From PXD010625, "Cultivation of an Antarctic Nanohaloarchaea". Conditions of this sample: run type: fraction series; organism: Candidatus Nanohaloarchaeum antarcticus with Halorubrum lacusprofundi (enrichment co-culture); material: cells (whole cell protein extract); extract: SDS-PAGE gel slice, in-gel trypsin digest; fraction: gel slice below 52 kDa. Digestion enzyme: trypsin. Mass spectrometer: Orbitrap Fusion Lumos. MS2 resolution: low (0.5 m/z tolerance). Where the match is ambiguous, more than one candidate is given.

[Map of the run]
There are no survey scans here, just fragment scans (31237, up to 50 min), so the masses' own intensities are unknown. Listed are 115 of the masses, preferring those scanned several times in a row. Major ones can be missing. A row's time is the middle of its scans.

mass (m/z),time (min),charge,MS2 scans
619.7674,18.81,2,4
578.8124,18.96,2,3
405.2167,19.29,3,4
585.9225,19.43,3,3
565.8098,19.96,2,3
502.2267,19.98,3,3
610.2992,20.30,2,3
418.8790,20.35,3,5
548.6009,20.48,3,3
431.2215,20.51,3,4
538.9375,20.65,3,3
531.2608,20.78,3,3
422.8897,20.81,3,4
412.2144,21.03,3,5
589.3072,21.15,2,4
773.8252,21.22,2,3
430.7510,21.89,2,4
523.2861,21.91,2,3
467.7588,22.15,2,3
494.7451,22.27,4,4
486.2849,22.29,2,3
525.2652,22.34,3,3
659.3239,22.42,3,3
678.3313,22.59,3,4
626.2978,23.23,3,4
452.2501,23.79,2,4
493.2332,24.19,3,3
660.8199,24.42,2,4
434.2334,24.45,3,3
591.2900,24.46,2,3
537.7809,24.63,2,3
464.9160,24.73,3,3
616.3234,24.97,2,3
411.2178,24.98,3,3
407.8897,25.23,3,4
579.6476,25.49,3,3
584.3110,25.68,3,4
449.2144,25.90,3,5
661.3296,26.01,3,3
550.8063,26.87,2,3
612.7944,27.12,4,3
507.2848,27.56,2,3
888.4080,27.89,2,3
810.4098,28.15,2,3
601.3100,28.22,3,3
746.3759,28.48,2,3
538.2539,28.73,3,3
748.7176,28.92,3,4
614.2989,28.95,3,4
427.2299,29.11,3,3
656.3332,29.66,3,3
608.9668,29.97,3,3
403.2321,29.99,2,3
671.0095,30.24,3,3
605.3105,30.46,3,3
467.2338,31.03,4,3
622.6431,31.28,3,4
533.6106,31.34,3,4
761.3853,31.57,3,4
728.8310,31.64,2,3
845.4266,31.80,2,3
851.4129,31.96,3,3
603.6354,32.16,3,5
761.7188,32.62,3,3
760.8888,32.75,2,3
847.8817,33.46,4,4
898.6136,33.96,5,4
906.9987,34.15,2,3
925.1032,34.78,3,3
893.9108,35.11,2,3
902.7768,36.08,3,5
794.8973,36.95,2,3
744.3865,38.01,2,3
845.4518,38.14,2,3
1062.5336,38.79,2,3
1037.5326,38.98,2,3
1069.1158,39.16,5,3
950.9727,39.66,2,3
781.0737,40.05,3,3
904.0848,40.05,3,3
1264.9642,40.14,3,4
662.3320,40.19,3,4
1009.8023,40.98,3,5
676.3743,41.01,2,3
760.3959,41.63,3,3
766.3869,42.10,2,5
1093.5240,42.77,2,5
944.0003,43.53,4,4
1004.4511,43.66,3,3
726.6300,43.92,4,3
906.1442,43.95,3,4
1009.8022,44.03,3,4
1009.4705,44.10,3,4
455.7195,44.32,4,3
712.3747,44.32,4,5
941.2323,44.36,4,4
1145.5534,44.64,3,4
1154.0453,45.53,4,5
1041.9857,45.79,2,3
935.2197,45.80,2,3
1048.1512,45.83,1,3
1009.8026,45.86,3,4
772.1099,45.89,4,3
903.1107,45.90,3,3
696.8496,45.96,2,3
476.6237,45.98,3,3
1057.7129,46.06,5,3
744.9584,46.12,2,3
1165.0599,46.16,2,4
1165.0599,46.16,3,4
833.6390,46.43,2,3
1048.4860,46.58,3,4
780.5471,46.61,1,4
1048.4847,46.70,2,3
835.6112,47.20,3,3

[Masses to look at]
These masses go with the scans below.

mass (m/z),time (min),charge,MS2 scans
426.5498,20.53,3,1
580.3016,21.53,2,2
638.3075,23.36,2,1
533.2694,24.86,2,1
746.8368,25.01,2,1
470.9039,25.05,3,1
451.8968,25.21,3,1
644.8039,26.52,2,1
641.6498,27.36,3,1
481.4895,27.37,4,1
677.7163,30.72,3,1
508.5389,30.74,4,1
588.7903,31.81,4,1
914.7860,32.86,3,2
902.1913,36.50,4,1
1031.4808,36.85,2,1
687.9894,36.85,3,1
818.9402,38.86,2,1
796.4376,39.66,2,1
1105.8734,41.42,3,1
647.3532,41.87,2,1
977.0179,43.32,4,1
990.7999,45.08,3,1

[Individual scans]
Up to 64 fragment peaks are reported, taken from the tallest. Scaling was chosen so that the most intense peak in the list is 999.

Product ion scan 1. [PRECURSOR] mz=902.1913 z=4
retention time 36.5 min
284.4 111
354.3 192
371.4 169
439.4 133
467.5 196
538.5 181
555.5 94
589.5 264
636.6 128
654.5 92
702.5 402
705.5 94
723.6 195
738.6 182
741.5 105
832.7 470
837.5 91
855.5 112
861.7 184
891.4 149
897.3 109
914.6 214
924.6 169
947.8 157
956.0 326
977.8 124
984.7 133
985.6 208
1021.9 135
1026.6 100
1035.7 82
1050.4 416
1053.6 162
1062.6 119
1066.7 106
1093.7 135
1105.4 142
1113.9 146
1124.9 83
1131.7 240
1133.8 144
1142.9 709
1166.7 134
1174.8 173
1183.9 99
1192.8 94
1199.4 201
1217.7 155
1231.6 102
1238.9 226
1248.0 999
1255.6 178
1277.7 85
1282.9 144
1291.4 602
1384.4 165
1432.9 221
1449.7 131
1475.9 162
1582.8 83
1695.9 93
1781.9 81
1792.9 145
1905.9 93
Peptide candidates:
  QQNLAVSPWSPLGQ(deam)GFLTGKYDRDEDLPEESK 55%
  QQNLAVSPWSPLGQGFLTGKYDRDEDLPEESK as its M+1 isotope 35%
The extra dalton could be deamidation or an isotope peak.
Ions assigned (top candidate): 354.3 is b3-NH3+ | 371.4 is b3+ | 467.5 is b4-NH3+ | 538.5 is b5-NH3+ | 555.5 is b5+ | 589.5 is y5+ | 636.6 is b6-H2O+ | 654.5 is b6+ | 702.5 is y6+ | 723.6 is b7-H2O+ | 741.5 is b7+ | 832.7 is y22+++ | 861.7 is y23+++ | 956.0 is y25+++ | 1021.9 is y17++ | 1050.4 is y18++ | 1093.7 is b10-H2O+ | 1142.9 is y20++ | 1217.7 is y10+ | 1248.0 is y22++ | 1282.9 is y23-H2O++ | 1291.4 is y23++ | 1781.9 is y15+

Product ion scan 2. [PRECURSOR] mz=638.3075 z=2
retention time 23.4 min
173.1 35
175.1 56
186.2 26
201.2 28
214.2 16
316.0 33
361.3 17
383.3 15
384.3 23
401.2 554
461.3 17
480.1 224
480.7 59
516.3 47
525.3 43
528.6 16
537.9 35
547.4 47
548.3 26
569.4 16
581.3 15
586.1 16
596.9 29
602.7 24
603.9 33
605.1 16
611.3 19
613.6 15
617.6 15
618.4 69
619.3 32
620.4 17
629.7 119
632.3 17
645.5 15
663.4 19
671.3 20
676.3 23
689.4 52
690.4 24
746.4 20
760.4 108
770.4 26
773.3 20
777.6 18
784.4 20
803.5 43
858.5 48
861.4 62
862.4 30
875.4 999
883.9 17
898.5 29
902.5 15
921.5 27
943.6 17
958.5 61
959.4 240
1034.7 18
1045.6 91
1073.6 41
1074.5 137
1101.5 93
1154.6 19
Peptide candidates:
  NVFQRDDPER 99%
Ions assigned: 175.1 is y1+ | 186.2 is a2+ | 384.3 is y3-NH3+ | 401.2 is y3+ | 516.3 is y4+ | 760.4 is b6+ | 770.4 is y6-NH3+ | 858.5 is b7-NH3+ | 875.4 is b7+ | 898.5 is y7-NH3+ | 1045.6 is y8-NH3+ | 1073.6 is a9+ | 1101.5 is b9+

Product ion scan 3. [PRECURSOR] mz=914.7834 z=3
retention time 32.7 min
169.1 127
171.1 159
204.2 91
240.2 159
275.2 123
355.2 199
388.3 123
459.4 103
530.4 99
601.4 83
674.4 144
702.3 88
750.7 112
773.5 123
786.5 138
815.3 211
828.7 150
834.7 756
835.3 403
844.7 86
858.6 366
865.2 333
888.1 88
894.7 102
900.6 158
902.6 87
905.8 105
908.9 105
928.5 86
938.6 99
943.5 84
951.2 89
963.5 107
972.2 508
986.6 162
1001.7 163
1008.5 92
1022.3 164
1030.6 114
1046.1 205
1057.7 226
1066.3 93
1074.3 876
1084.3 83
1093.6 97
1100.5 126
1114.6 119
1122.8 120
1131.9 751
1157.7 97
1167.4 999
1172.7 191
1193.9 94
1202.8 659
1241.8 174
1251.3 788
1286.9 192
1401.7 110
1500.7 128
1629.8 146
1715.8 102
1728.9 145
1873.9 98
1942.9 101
Peptide candidates:
  AVAPAADGFDVVEVNDRDDGQAAALAGK 99%
Ions assigned: 171.1 is b2+ | 204.2 is y2+ | 275.2 is y3+ | 388.3 is y4+ | 459.4 is y5+ | 530.4 is y6+ | 601.4 is y7+ | 786.5 is y9+ | 815.3 is y16++ | 834.7 is y25+++ | 865.2 is y17++ | 908.9 is prec-H2O+++ | 972.2 is y19++ | 986.6 is a11+ | 1074.3 is y21++ | 1122.8 is y22-H2O++ | 1131.9 is y22++ | 1167.4 is y23++ | 1172.7 is y12+ | 1202.8 is y24++ | 1251.3 is y25++ | 1286.9 is y26++ | 1401.7 is y14+ | 1500.7 is y15+ | 1629.8 is y16+ | 1728.9 is y17+ | 1942.9 is y19+

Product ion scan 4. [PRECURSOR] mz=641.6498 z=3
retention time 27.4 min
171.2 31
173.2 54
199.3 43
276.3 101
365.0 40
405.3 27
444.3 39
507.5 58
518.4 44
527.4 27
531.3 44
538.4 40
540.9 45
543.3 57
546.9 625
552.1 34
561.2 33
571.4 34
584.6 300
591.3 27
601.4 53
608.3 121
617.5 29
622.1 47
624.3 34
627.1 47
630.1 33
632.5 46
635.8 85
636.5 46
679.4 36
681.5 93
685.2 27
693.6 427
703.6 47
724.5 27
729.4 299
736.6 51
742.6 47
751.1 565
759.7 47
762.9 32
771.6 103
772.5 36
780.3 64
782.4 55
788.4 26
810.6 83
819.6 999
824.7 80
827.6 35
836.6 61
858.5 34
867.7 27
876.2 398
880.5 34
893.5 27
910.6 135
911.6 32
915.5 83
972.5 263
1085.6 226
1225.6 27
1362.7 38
Peptide candidates:
  TAIHDFRGDQTYLETR 99%
Ions assigned: 173.2 is b2+ | 276.3 is y2+ | 507.5 is b9++ | 518.4 is y4+ | 538.4 is b5+ | 546.9 is y13+++ | 571.4 is b10++ | 584.6 is y14+++ | 608.3 is y15+++ | 622.1 is b11++ | 635.8 is prec-H2O+++ | 681.5 is y5+ | 693.6 is y11++ | 703.6 is b12++ | 751.1 is y12++ | 782.4 is y6+ | 810.6 is y13-H2O++ | 819.6 is y13++ | 876.2 is y14++ | 880.5 is b8-H2O+ | 893.5 is y7-NH3+ | 910.6 is y7+ | 1225.6 is b11-NH3+

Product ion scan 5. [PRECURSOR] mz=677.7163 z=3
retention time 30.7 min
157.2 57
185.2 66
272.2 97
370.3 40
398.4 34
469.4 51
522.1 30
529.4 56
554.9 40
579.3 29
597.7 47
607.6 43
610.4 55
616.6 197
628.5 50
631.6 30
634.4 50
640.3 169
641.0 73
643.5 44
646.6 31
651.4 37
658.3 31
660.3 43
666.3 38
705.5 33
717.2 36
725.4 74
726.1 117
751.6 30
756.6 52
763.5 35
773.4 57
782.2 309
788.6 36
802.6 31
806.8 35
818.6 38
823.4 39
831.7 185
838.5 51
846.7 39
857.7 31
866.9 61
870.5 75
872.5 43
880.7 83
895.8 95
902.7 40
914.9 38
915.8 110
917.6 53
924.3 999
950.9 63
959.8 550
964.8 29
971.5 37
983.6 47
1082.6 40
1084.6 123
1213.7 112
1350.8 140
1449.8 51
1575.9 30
Peptide candidates:
  LAGGAVLVHETLNQVKEPR 99%
Ions assigned: 185.2 is b2+ | 272.2 is y2+ | 370.3 is b5+ | 469.4 is b6+ | 529.4 is y4+ | 607.6 is y10++ | 616.6 is y17+++ | 628.5 is y5+ | 640.3 is y18+++ | 725.4 is y12++ | 756.6 is y6+ | 782.2 is y13++ | 818.6 is b9+ | 831.7 is y14++ | 870.5 is y7+ | 880.7 is b17++ | 895.8 is y16++ | 915.8 is y17-NH3++ | 924.3 is y17++ | 959.8 is y18++ | 983.6 is y8+ | 1084.6 is y9+ | 1213.7 is y10+ | 1350.8 is y11+ | 1449.8 is y12+

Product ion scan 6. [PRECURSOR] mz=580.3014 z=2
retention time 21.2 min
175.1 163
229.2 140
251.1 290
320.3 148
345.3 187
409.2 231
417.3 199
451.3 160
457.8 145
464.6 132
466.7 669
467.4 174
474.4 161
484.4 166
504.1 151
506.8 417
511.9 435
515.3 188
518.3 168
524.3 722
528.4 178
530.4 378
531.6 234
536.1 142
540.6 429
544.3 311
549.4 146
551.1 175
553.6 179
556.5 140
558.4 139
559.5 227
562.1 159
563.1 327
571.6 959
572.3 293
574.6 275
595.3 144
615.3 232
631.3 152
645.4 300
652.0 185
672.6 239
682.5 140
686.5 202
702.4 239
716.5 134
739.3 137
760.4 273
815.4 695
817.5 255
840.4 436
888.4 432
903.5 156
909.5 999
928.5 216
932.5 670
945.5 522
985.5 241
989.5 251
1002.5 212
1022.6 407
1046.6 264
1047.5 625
Peptide candidates:
  DQETVEIGLR 40%
  NLDTALDLER 30%
Another sequence also explains some of the peaks.
Ions assigned (top candidate): 175.1 is y1+ | 345.3 is y3+ | 474.4 is b4+ | 571.6 is prec-H2O++ | 686.5 is y6+ | 702.4 is b6+ | 815.4 is b7+ | 985.5 is b9+

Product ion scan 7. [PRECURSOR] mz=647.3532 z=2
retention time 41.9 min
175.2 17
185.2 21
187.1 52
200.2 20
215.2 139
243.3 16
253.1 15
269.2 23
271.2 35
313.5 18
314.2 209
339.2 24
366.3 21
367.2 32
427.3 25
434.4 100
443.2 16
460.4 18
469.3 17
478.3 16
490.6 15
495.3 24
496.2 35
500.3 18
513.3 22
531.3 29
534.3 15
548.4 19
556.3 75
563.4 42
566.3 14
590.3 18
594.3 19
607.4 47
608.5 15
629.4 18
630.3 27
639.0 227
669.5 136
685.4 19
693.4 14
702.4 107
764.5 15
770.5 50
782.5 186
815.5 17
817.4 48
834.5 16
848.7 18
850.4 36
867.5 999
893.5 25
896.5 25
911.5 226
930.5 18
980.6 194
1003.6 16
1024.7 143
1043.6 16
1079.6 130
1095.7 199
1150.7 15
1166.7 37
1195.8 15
Peptide candidates:
  DVVIPYFWVR 99%
Ions assigned: 187.1 is a2+ | 215.2 is b2+ | 314.2 is b3+ | 427.3 is b4+ | 434.4 is y6++ | 607.4 is y4+ | 608.5 is y4+ isotope | 669.5 is b6-H2O+ | 770.5 is y5+ | 817.4 is b7-NH3+ | 834.5 is b7+ | 850.4 is y6-NH3+ | 867.5 is y6+ | 980.6 is y7+ | 1079.6 is y8+

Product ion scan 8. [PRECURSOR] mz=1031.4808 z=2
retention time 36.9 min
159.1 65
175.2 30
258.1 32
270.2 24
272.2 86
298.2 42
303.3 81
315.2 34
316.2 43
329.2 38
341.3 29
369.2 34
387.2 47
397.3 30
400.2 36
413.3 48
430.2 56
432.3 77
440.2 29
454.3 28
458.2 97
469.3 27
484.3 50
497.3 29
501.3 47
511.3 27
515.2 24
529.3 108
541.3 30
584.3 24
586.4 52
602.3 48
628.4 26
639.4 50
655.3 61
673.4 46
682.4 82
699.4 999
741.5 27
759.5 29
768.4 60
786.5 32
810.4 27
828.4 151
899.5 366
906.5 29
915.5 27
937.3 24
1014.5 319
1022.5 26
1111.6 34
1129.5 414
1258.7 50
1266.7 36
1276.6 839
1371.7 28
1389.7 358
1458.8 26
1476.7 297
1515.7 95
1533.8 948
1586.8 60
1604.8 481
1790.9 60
Peptide candidates:
  AAEWAGSLFDDAEPGIEGAR 99%
Ions assigned: 159.1 is imm W | 175.2 is y1+ | 272.2 is b3+ | 303.3 is y3+ | 430.2 is a4+ | 432.3 is y4+ | 440.2 is b4-H2O+ | 458.2 is b4+ | 501.3 is a5+ | 511.3 is b5-H2O+ | 529.3 is b5+ | 584.3 is y6-H2O+ | 586.4 is b6+ | 602.3 is y6+ | 655.3 is b7-H2O+ | 673.4 is b7+ | 682.4 is y7-NH3+ | 699.4 is y7+ | 768.4 is b8-H2O+ | 786.5 is b8+ | 810.4 is y8-H2O+ | 828.4 is y8+ | 899.5 is y9+ | 915.5 is b9-H2O+ | 1014.5 is y10+ | 1022.5 is prec-H2O++ | 1111.6 is y11-H2O+ | 1129.5 is y11+ | 1258.7 is y12-H2O+ | 1276.6 is y12+ | 1371.7 is y13-H2O+ | 1389.7 is y13+ | 1458.8 is y14-H2O+ | 1476.7 is y14+ | 1515.7 is y15-H2O+ | 1533.8 is y15+ | 1586.8 is y16-H2O+ | 1604.8 is y16+ | 1790.9 is y17+

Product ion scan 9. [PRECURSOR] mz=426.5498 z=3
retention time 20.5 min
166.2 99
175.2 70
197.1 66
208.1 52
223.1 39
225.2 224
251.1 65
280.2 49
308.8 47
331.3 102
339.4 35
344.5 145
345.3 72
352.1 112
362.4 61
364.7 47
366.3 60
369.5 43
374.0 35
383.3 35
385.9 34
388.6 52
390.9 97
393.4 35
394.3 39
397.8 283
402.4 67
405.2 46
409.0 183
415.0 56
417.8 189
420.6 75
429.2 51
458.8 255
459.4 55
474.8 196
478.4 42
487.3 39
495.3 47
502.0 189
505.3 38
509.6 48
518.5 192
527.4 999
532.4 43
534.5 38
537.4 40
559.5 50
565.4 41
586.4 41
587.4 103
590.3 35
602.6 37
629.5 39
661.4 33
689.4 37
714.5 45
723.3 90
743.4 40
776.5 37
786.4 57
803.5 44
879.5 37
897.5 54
Peptide candidates:
  SHHLDEIDRR 99%
Ions assigned: 166.2 is y2++ | 175.2 is y1+ | 197.1 is a2+ | 225.2 is b2+ | 331.3 is y2+ | 352.1 is y8+++ | 362.4 is b3+ | 397.8 is y9+++ | 402.4 is y6++ | 458.8 is y7++ | 518.5 is y8-H2O++ | 527.4 is y8++ | 559.5 is y4+ | 590.3 is b5+ | 803.5 is y6+

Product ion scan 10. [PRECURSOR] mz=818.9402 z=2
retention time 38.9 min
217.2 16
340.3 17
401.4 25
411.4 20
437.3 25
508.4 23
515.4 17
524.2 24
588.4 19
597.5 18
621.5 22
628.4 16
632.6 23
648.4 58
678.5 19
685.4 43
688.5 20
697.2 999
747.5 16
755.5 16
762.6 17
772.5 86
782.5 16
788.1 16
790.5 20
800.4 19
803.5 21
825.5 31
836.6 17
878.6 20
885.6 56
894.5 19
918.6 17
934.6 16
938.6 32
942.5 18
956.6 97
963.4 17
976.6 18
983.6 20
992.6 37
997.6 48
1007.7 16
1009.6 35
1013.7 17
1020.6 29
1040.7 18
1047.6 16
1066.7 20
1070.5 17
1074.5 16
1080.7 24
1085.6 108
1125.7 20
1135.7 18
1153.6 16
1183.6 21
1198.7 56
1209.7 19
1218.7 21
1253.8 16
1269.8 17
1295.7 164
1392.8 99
Peptide candidates:
  LMPPIEALSGLNPER 99%
Ions assigned: 401.4 is y3+ | 411.4 is a4+ | 515.4 is y4+ | 524.2 is a5+ | 628.4 is y5+ | 648.4 is y12++ | 685.4 is y6+ | 697.2 is y13++ | 772.5 is y7+ | 885.6 is y8+ | 938.6 is y9-H2O+ | 956.6 is y9+ | 992.6 is b10-NH3+ | 1009.6 is b10+ | 1085.6 is y10+ | 1198.7 is y11+ | 1218.7 is b12-H2O+ | 1295.7 is y12+ | 1392.8 is y13+

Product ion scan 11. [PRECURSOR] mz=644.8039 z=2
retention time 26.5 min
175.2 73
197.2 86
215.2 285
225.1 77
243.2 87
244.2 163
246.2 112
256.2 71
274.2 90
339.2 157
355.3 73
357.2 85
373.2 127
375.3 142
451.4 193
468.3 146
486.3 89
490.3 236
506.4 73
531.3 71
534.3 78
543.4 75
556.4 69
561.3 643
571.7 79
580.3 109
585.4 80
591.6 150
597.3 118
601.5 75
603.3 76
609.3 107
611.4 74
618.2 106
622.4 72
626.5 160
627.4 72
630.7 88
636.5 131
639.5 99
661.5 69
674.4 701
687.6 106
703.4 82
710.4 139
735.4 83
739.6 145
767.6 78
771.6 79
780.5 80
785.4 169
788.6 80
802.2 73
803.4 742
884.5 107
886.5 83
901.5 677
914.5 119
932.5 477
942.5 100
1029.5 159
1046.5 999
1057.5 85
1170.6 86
Peptide candidates:
  EINEELADEAR 99%
Ions assigned: 175.2 is y1+ | 215.2 is a2+ | 225.1 is b2-H2O+ | 243.2 is b2+ | 246.2 is y2+ | 339.2 is b3-H2O+ | 357.2 is b3+ | 375.3 is y3+ | 468.3 is b4-H2O+ | 486.3 is b4+ | 490.3 is y4+ | 543.4 is y5-H2O+ | 561.3 is y5+ | 580.3 is y10++ | 597.3 is b5-H2O+ | 674.4 is y6+ | 710.4 is b6-H2O+ | 803.4 is y7+ | 886.5 is a8+ | 914.5 is b8+ | 932.5 is y8+ | 1029.5 is y9-NH3+ | 1046.5 is y9+

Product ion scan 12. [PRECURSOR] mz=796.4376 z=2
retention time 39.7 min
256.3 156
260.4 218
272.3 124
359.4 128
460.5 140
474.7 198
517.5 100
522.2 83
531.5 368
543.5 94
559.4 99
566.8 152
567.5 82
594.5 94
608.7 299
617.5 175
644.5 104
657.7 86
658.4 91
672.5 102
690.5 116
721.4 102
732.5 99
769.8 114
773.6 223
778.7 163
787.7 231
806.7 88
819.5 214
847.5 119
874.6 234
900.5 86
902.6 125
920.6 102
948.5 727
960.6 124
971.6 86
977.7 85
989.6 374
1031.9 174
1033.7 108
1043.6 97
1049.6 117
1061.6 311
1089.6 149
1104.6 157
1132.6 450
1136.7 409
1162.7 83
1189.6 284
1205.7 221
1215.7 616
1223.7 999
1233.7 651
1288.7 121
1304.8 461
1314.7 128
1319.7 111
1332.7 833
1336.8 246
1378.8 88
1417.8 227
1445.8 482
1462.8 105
Peptide candidates:
  AALLSFDTTLIEAAR 99%
Ions assigned: 256.3 is b3+ | 559.4 is y5+ | 672.5 is y6+ | 690.5 is a7+ | 773.6 is y7+ | 787.7 is prec-H2O++ | 819.5 is b8+ | 874.6 is y8+ | 902.6 is b9-H2O+ | 920.6 is b9+ | 971.6 is y9-H2O+ | 989.6 is y9+ | 1033.7 is b10+ | 1136.7 is y10+ | 1205.7 is y11-H2O+ | 1223.7 is y11+ | 1319.7 is y12-NH3+ | 1336.8 is y12+ | 1417.8 is b14+

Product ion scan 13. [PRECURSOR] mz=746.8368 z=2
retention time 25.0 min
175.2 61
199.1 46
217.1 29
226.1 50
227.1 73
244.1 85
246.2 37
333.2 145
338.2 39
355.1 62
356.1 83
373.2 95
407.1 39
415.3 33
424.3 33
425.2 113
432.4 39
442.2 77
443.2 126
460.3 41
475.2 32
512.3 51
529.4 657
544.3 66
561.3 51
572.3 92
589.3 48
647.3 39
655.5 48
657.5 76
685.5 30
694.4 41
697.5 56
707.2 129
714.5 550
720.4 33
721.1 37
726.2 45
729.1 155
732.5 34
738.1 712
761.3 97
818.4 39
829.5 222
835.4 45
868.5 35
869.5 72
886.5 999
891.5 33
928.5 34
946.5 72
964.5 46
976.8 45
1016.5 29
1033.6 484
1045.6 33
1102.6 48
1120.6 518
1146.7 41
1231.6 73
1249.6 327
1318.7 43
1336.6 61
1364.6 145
Peptide candidates:
  QDESFGDGQPVSAR 99%
Ions assigned: 175.2 is y1+ | 226.1 is b2-H2O+ | 227.1 is b2-NH3+ | 244.1 is b2+ | 246.2 is y2+ | 333.2 is y3+ | 355.1 is b3-H2O+ | 356.1 is b3-NH3+ | 373.2 is b3+ | 432.4 is y4+ | 442.2 is b4-H2O+ | 443.2 is b4-NH3+ | 460.3 is b4+ | 512.3 is y5-NH3+ | 529.4 is y5+ | 589.3 is b5-H2O+ | 647.3 is b6-NH3+ | 657.5 is y6+ | 714.5 is y7+ | 738.1 is prec-H2O++ | 761.3 is b7-H2O+ | 818.4 is b8-H2O+ | 829.5 is y8+ | 868.5 is y9-H2O+ | 869.5 is y9-NH3+ | 886.5 is y9+ | 946.5 is b9-H2O+ | 964.5 is b9+ | 1016.5 is y10-NH3+ | 1033.6 is y10+ | 1102.6 is y11-H2O+ | 1120.6 is y11+ | 1231.6 is y12-H2O+ | 1249.6 is y12+ | 1318.7 is b13+ | 1364.6 is y13+

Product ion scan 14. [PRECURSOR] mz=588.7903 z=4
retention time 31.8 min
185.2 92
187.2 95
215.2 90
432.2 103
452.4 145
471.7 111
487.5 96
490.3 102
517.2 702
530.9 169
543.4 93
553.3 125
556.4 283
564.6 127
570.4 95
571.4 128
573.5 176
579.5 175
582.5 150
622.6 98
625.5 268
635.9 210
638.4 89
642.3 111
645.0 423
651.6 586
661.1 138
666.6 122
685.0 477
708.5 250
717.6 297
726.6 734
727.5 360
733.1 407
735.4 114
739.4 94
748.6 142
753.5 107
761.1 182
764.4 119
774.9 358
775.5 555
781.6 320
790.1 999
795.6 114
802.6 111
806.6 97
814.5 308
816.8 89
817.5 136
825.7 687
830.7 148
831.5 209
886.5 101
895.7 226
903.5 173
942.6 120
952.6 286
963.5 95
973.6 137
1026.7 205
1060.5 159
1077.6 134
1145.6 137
Peptide candidates:
  ATGAFDEVKTGFWKEEPHFR 99%
Ions assigned: 556.4 is y4+ | 635.9 is y15+++ | 638.4 is y9++ | 685.0 is y16+++ | 708.5 is y17+++ or y11-H2O++ | 717.6 is y11++ | 761.1 is b14-H2O++ or y19+++ | 781.6 is y12++ | 814.5 is y6+ | 825.7 is b15-H2O++ | 895.7 is y14++ | 942.6 is y7+ | 1026.7 is y16++ | 1077.6 is b11+

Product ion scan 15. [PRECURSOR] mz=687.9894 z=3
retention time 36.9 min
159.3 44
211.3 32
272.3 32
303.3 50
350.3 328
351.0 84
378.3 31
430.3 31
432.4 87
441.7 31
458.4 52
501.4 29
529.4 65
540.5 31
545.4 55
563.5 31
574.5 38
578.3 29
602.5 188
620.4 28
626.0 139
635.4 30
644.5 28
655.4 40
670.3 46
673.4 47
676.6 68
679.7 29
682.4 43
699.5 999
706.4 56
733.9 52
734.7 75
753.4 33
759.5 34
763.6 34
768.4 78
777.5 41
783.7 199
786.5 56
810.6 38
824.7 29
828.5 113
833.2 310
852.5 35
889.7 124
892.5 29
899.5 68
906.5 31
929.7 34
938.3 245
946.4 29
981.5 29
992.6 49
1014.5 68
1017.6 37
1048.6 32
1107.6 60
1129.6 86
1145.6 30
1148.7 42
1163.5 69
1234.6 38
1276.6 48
Same neutral mass as scan 8, at another charge and at about the same time. The peaks in common include scan 8's y4+, y6+, y7+, y8+, y9+, y10+, y11+ and y12+.
Peptide candidates:
  AAEWAGSLFDDAEPGIEGAR 99%
Ions assigned: 159.3 is imm W | 272.3 is b3+ | 303.3 is y3+ | 350.3 is y7++ | 432.4 is y4+ | 458.4 is b4+ | 501.4 is a5+ | 529.4 is b5+ | 545.4 is y5+ | 602.5 is y6+ | 655.4 is b7-H2O+ | 673.4 is b7+ | 699.5 is y7+ | 768.4 is b8-H2O+ | 786.5 is b8+ | 810.6 is y8-H2O+ | 828.5 is y8+ | 899.5 is y9+ | 1014.5 is y10+ | 1048.6 is b10+ | 1129.6 is y11+ | 1145.6 is b11-H2O+ | 1163.5 is b11+ | 1234.6 is b12+ | 1276.6 is y12+

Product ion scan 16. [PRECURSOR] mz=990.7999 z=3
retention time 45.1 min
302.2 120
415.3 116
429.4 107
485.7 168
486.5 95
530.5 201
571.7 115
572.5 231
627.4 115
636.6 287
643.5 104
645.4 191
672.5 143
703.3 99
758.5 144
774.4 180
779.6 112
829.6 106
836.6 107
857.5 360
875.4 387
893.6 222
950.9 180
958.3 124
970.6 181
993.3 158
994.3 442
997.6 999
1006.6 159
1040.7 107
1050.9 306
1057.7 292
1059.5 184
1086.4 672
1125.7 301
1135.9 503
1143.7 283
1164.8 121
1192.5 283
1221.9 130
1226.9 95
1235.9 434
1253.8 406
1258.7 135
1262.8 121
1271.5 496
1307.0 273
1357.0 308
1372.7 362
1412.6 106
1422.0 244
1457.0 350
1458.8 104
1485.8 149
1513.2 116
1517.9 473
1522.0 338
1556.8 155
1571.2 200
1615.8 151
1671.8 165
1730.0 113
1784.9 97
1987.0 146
Peptide candidates:
  LGEDLDDVEAELDAINDHLEELEAFR 99%
Ions assigned: 415.3 is b4+ | 429.4 is b8++ | 572.5 is y9++ | 643.5 is b6+ | 758.5 is b7+ | 836.6 is y14++ | 857.5 is b8+ | 893.6 is y7+ | 993.3 is y17++ | 1006.6 is y8+ | 1057.7 is y18++ | 1143.7 is y9+ | 1164.8 is y20++ | 1258.7 is y10+ | 1372.7 is y11+ | 1485.8 is y12+ or b14+ | 1556.8 is y13+ | 1671.8 is y14+ | 1784.9 is y15+

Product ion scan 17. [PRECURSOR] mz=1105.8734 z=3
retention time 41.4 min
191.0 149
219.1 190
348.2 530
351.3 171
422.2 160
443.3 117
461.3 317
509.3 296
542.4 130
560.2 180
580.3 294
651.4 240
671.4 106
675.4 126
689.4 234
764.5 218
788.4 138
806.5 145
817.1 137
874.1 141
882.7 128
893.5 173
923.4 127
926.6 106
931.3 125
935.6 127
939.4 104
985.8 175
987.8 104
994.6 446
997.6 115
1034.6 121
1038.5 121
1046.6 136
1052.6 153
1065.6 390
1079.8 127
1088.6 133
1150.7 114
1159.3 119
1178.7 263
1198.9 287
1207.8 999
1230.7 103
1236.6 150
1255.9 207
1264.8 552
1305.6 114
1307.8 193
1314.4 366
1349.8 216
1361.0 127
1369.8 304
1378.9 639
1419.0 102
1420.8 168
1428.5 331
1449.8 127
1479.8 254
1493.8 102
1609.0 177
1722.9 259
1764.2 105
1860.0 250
Peptide candidates:
  SMELVEVNPTLDQHNETAELATELAASAFGK 99%
Ions assigned: 219.1 is b2+ | 348.2 is b3+ | 351.3 is y3+ | 422.2 is y4+ | 443.3 is b4-H2O+ | 461.3 is b4+ | 509.3 is y5+ | 542.4 is b5-H2O+ | 560.2 is b5+ | 580.3 is y6+ | 651.4 is y7+ | 671.4 is b6-H2O+ | 689.4 is b6+ | 764.5 is y8+ | 788.4 is b7+ | 893.5 is y9+ | 985.8 is y19-H2O++ | 994.6 is y10+ | 1065.6 is y11+ | 1159.3 is y22++ | 1178.7 is y12+ | 1207.8 is y23++ | 1255.9 is y24-H2O++ | 1264.8 is y24++ | 1307.8 is y13+ | 1314.4 is y25++ | 1369.8 is y26-H2O++ | 1378.9 is y26++ or y14+ | 1428.5 is y27++ | 1479.8 is y15+ | 1609.0 is y16+ | 1722.9 is y17+ | 1860.0 is y18+

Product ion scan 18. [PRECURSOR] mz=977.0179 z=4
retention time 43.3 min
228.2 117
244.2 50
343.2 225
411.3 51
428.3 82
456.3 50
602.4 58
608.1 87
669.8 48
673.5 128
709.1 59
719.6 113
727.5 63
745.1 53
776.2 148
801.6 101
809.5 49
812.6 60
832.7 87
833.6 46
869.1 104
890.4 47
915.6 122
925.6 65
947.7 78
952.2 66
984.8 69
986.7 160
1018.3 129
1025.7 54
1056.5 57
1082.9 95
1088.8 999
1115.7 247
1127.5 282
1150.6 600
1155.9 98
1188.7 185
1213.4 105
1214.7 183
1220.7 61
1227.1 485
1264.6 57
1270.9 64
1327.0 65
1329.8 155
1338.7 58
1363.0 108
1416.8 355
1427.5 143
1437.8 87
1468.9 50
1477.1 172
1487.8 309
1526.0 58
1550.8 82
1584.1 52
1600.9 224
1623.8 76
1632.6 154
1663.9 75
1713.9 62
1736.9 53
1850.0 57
Peptide candidates:
  VQDIADPDVVEAIDDRDIVLILASDVEANKAAVSAVR 99%
Ions assigned: 228.2 is b2+ | 343.2 is b3+ | 428.3 is a4+ | 456.3 is b4+ | 602.4 is y6+ | 608.1 is y12++ | 673.5 is y7+ | 709.1 is y14++ | 801.6 is y8+ | 809.5 is y23+++ | 915.6 is y9+ | 952.2 is y27+++ | 986.7 is y10+ | 1018.3 is y29+++ | 1056.5 is y30+++ | 1082.9 is y31-H2O+++ or y31-NH3+++ | 1088.8 is y31+++ | 1115.7 is y11+ | 1150.6 is y33+++ | 1155.9 is y22++ | 1188.7 is y34+++ | 1213.4 is y23++ | 1214.7 is y12+ | 1227.1 is y35+++ | 1270.9 is y24++ | 1329.8 is y13+ | 1363.0 is y26++ | 1416.8 is y14+ | 1427.5 is y27++ | 1477.1 is y28++ | 1487.8 is y15+ | 1584.1 is y30++ | 1600.9 is y16+ | 1632.6 is y31++ | 1713.9 is y17+ | 1850.0 is b17-NH3+

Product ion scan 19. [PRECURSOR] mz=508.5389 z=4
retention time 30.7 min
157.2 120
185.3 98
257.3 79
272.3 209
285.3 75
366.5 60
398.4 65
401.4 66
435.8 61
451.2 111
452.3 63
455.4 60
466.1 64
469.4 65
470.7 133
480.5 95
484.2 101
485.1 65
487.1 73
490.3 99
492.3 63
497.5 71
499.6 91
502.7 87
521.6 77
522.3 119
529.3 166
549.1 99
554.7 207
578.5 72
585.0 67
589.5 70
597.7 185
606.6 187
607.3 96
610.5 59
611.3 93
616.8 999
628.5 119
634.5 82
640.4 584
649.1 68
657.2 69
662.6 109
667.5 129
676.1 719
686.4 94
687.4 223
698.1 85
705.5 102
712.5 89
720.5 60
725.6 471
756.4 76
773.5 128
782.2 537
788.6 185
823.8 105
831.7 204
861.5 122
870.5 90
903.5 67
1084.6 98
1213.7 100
Same neutral mass as scan 5, in a different charge state and at about the same time. Recurring here: that scan's y9+, y10+, y10++, y12++, y13++, y14++, y17+++ and y18+++.
Peptide candidates:
  LAGGAVLVHETLNQVKEPR 99%
Ions assigned: 157.2 is a2+ or y1-H2O+ | 185.3 is b2+ | 272.3 is y2+ | 435.8 is y7++ | 451.2 is y11+++ or b6-H2O+ | 469.4 is b6+ | 484.2 is y12+++ | 492.3 is y8++ | 529.3 is y4+ | 578.5 is y15+++ | 597.7 is y16+++ | 607.3 is y10++ | 611.3 is y5-NH3+ | 616.8 is y17+++ | 628.5 is y5+ | 640.4 is y18+++ | 676.1 is y11++ | 725.6 is y12++ | 756.4 is y6+ | 782.2 is y13++ | 831.7 is y14++ | 870.5 is y7+ | 1084.6 is y9+ | 1213.7 is y10+

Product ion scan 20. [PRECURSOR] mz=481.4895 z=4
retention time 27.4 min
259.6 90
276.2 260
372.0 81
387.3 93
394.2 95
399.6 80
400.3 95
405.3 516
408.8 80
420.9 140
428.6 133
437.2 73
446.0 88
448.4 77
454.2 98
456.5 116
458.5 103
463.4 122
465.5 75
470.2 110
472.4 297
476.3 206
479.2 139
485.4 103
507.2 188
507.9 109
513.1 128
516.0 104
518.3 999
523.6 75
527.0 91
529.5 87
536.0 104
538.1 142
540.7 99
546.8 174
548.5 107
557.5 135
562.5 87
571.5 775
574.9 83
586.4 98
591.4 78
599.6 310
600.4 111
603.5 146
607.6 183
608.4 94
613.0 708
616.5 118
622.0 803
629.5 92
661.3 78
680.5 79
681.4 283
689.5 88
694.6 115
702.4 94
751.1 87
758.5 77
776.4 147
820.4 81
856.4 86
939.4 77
Same neutral mass as scan 4, in a different charge state and at about the same time. Recurring here: that scan's b10++, b11++, y2+, y4+ and y5+.
Peptide candidates:
  TAIHDFRGDQTYLETR 99%
Ions assigned: 276.2 is y2+ | 387.3 is y3-H2O+ | 405.3 is y3+ | 518.3 is y4+ | 562.5 is b10-H2O++ | 571.5 is b10++ | 613.0 is b11-H2O++ | 622.0 is b11++ | 681.4 is y5+ | 751.1 is y12++ or b13-H2O++

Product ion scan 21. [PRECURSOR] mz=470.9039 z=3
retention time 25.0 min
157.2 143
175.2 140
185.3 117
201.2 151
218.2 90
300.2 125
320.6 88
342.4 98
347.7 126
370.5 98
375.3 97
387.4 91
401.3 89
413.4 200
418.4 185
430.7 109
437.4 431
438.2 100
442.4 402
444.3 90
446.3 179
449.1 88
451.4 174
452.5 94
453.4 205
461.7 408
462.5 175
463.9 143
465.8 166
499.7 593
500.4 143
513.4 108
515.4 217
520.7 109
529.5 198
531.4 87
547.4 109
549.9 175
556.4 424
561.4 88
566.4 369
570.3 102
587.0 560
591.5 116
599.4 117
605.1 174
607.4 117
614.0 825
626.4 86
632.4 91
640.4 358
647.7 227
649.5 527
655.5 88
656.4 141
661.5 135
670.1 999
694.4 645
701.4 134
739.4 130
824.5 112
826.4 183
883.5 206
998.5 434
Peptide candidates:
  LADIDGSVH(cam)AAER 90%
Ions assigned: 157.2 is a2+ or y1-H2O+ | 175.2 is y1+ | 185.3 is b2+ | 300.2 is b3+ | 370.5 is y6++ | 375.3 is y3+ | 442.4 is y8++ | 446.3 is y4+ | 499.7 is y9++ | 556.4 is y10++ | 614.0 is y11++ | 640.4 is y5+ | 649.5 is y12++ | 739.4 is y6+ | 826.4 is y7+ | 883.5 is y8+ | 998.5 is y9+

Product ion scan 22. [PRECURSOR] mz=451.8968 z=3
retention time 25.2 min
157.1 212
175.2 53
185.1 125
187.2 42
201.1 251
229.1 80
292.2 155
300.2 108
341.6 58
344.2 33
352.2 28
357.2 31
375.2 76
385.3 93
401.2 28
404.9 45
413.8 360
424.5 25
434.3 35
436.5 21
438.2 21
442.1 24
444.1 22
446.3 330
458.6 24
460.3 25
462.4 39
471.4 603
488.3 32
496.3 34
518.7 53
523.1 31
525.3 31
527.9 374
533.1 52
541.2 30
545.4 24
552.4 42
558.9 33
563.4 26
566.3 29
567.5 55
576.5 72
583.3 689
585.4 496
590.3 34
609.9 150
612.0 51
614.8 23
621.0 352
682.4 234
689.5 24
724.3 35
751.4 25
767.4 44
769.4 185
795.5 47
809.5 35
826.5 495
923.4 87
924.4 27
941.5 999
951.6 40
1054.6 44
Against scan 21, the neutral mass is about 57.02 Da lighter. Recurring here: scan 21's b2+, b3+, y1+, y3+ and y4+. Shifted by that mass, divided by the ion's charge: scan 21's y5+ to 583.3, y6+ to 682.4, y7+ to 769.4, y8+ to 826.5, y8++ to 413.8.
Peptide candidates:
  LADIDGSVHAAER 99%
Ions assigned: 157.1 is y1-H2O+ or a2+ | 175.2 is y1+ | 185.1 is b2+ | 292.2 is y5++ | 300.2 is b3+ | 357.2 is y3-H2O+ | 375.2 is y3+ | 385.3 is y7++ or a4+ | 413.8 is y8++ | 446.3 is y4+ | 471.4 is y9++ | 527.9 is y10++ | 583.3 is y5+ | 585.4 is y11++ | 590.3 is b12++ | 621.0 is y12++ | 682.4 is y6+ | 751.4 is y7-H2O+ | 769.4 is y7+ | 809.5 is y8-NH3+ | 826.5 is y8+ | 923.4 is y9-H2O+ | 924.4 is y9-H2O+ isotope | 941.5 is y9+ | 1054.6 is y10+

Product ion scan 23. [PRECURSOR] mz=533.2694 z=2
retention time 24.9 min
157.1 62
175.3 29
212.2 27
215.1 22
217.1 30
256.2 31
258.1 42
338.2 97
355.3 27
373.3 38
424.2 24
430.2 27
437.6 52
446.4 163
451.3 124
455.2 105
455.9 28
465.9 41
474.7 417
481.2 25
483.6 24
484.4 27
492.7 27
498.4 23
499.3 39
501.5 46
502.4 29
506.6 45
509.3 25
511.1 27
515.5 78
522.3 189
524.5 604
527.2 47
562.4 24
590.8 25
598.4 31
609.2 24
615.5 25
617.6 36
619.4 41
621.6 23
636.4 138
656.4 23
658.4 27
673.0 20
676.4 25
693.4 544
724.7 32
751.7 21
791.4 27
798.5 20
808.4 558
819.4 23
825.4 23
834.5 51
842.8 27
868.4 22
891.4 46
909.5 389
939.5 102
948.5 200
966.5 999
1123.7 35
Peptide candidates:
  VGTDGNALYR 99%
Ions assigned: 175.3 is y1+ | 258.1 is b3+ | 338.2 is y2+ | 355.3 is b4-H2O+ | 373.3 is b4+ | 430.2 is b5+ | 446.4 is y8-H2O++ | 451.3 is y3+ | 455.2 is y8++ | 474.7 is y9-H2O++ | 522.3 is y4+ | 524.5 is prec-H2O++ | 527.2 is b6-NH3+ | 619.4 is y5-NH3+ | 636.4 is y5+ | 676.4 is y6-NH3+ | 693.4 is y6+ | 791.4 is y7-NH3+ | 808.4 is y7+ | 891.4 is b9+ | 909.5 is y8+ | 948.5 is y9-H2O+ | 966.5 is y9+

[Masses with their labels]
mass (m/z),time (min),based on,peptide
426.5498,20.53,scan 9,SHHLDEIDRR
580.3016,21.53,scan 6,DQETVEIGLR (only a guess)
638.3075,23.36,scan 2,NVFQRDDPER
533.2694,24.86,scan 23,VGTDGNALYR
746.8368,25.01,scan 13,QDESFGDGQPVSAR
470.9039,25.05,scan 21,LADIDGSVH(cam)AAER
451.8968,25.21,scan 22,LADIDGSVHAAER
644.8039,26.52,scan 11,EINEELADEAR
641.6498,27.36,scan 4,TAIHDFRGDQTYLETR
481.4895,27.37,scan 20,TAIHDFRGDQTYLETR
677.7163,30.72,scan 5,LAGGAVLVHETLNQVKEPR
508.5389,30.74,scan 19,LAGGAVLVHETLNQVKEPR
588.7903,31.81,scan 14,ATGAFDEVKTGFWKEEPHFR
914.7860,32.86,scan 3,AVAPAADGFDVVEVNDRDDGQAAALAGK
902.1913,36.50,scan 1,QQNLAVSPWSPLGQ(deam)GFLTGKYDRDEDLPEESK (uncertain)
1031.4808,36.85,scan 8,AAEWAGSLFDDAEPGIEGAR
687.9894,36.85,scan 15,AAEWAGSLFDDAEPGIEGAR
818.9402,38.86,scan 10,LMPPIEALSGLNPER
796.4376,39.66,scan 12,AALLSFDTTLIEAAR
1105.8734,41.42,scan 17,SMELVEVNPTLDQHNETAELATELAASAFGK
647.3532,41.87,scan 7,DVVIPYFWVR
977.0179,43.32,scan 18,VQDIADPDVVEAIDDRDIVLILASDVEANKAAVSAVR
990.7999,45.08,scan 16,LGEDLDDVEAELDAINDHLEELEAFR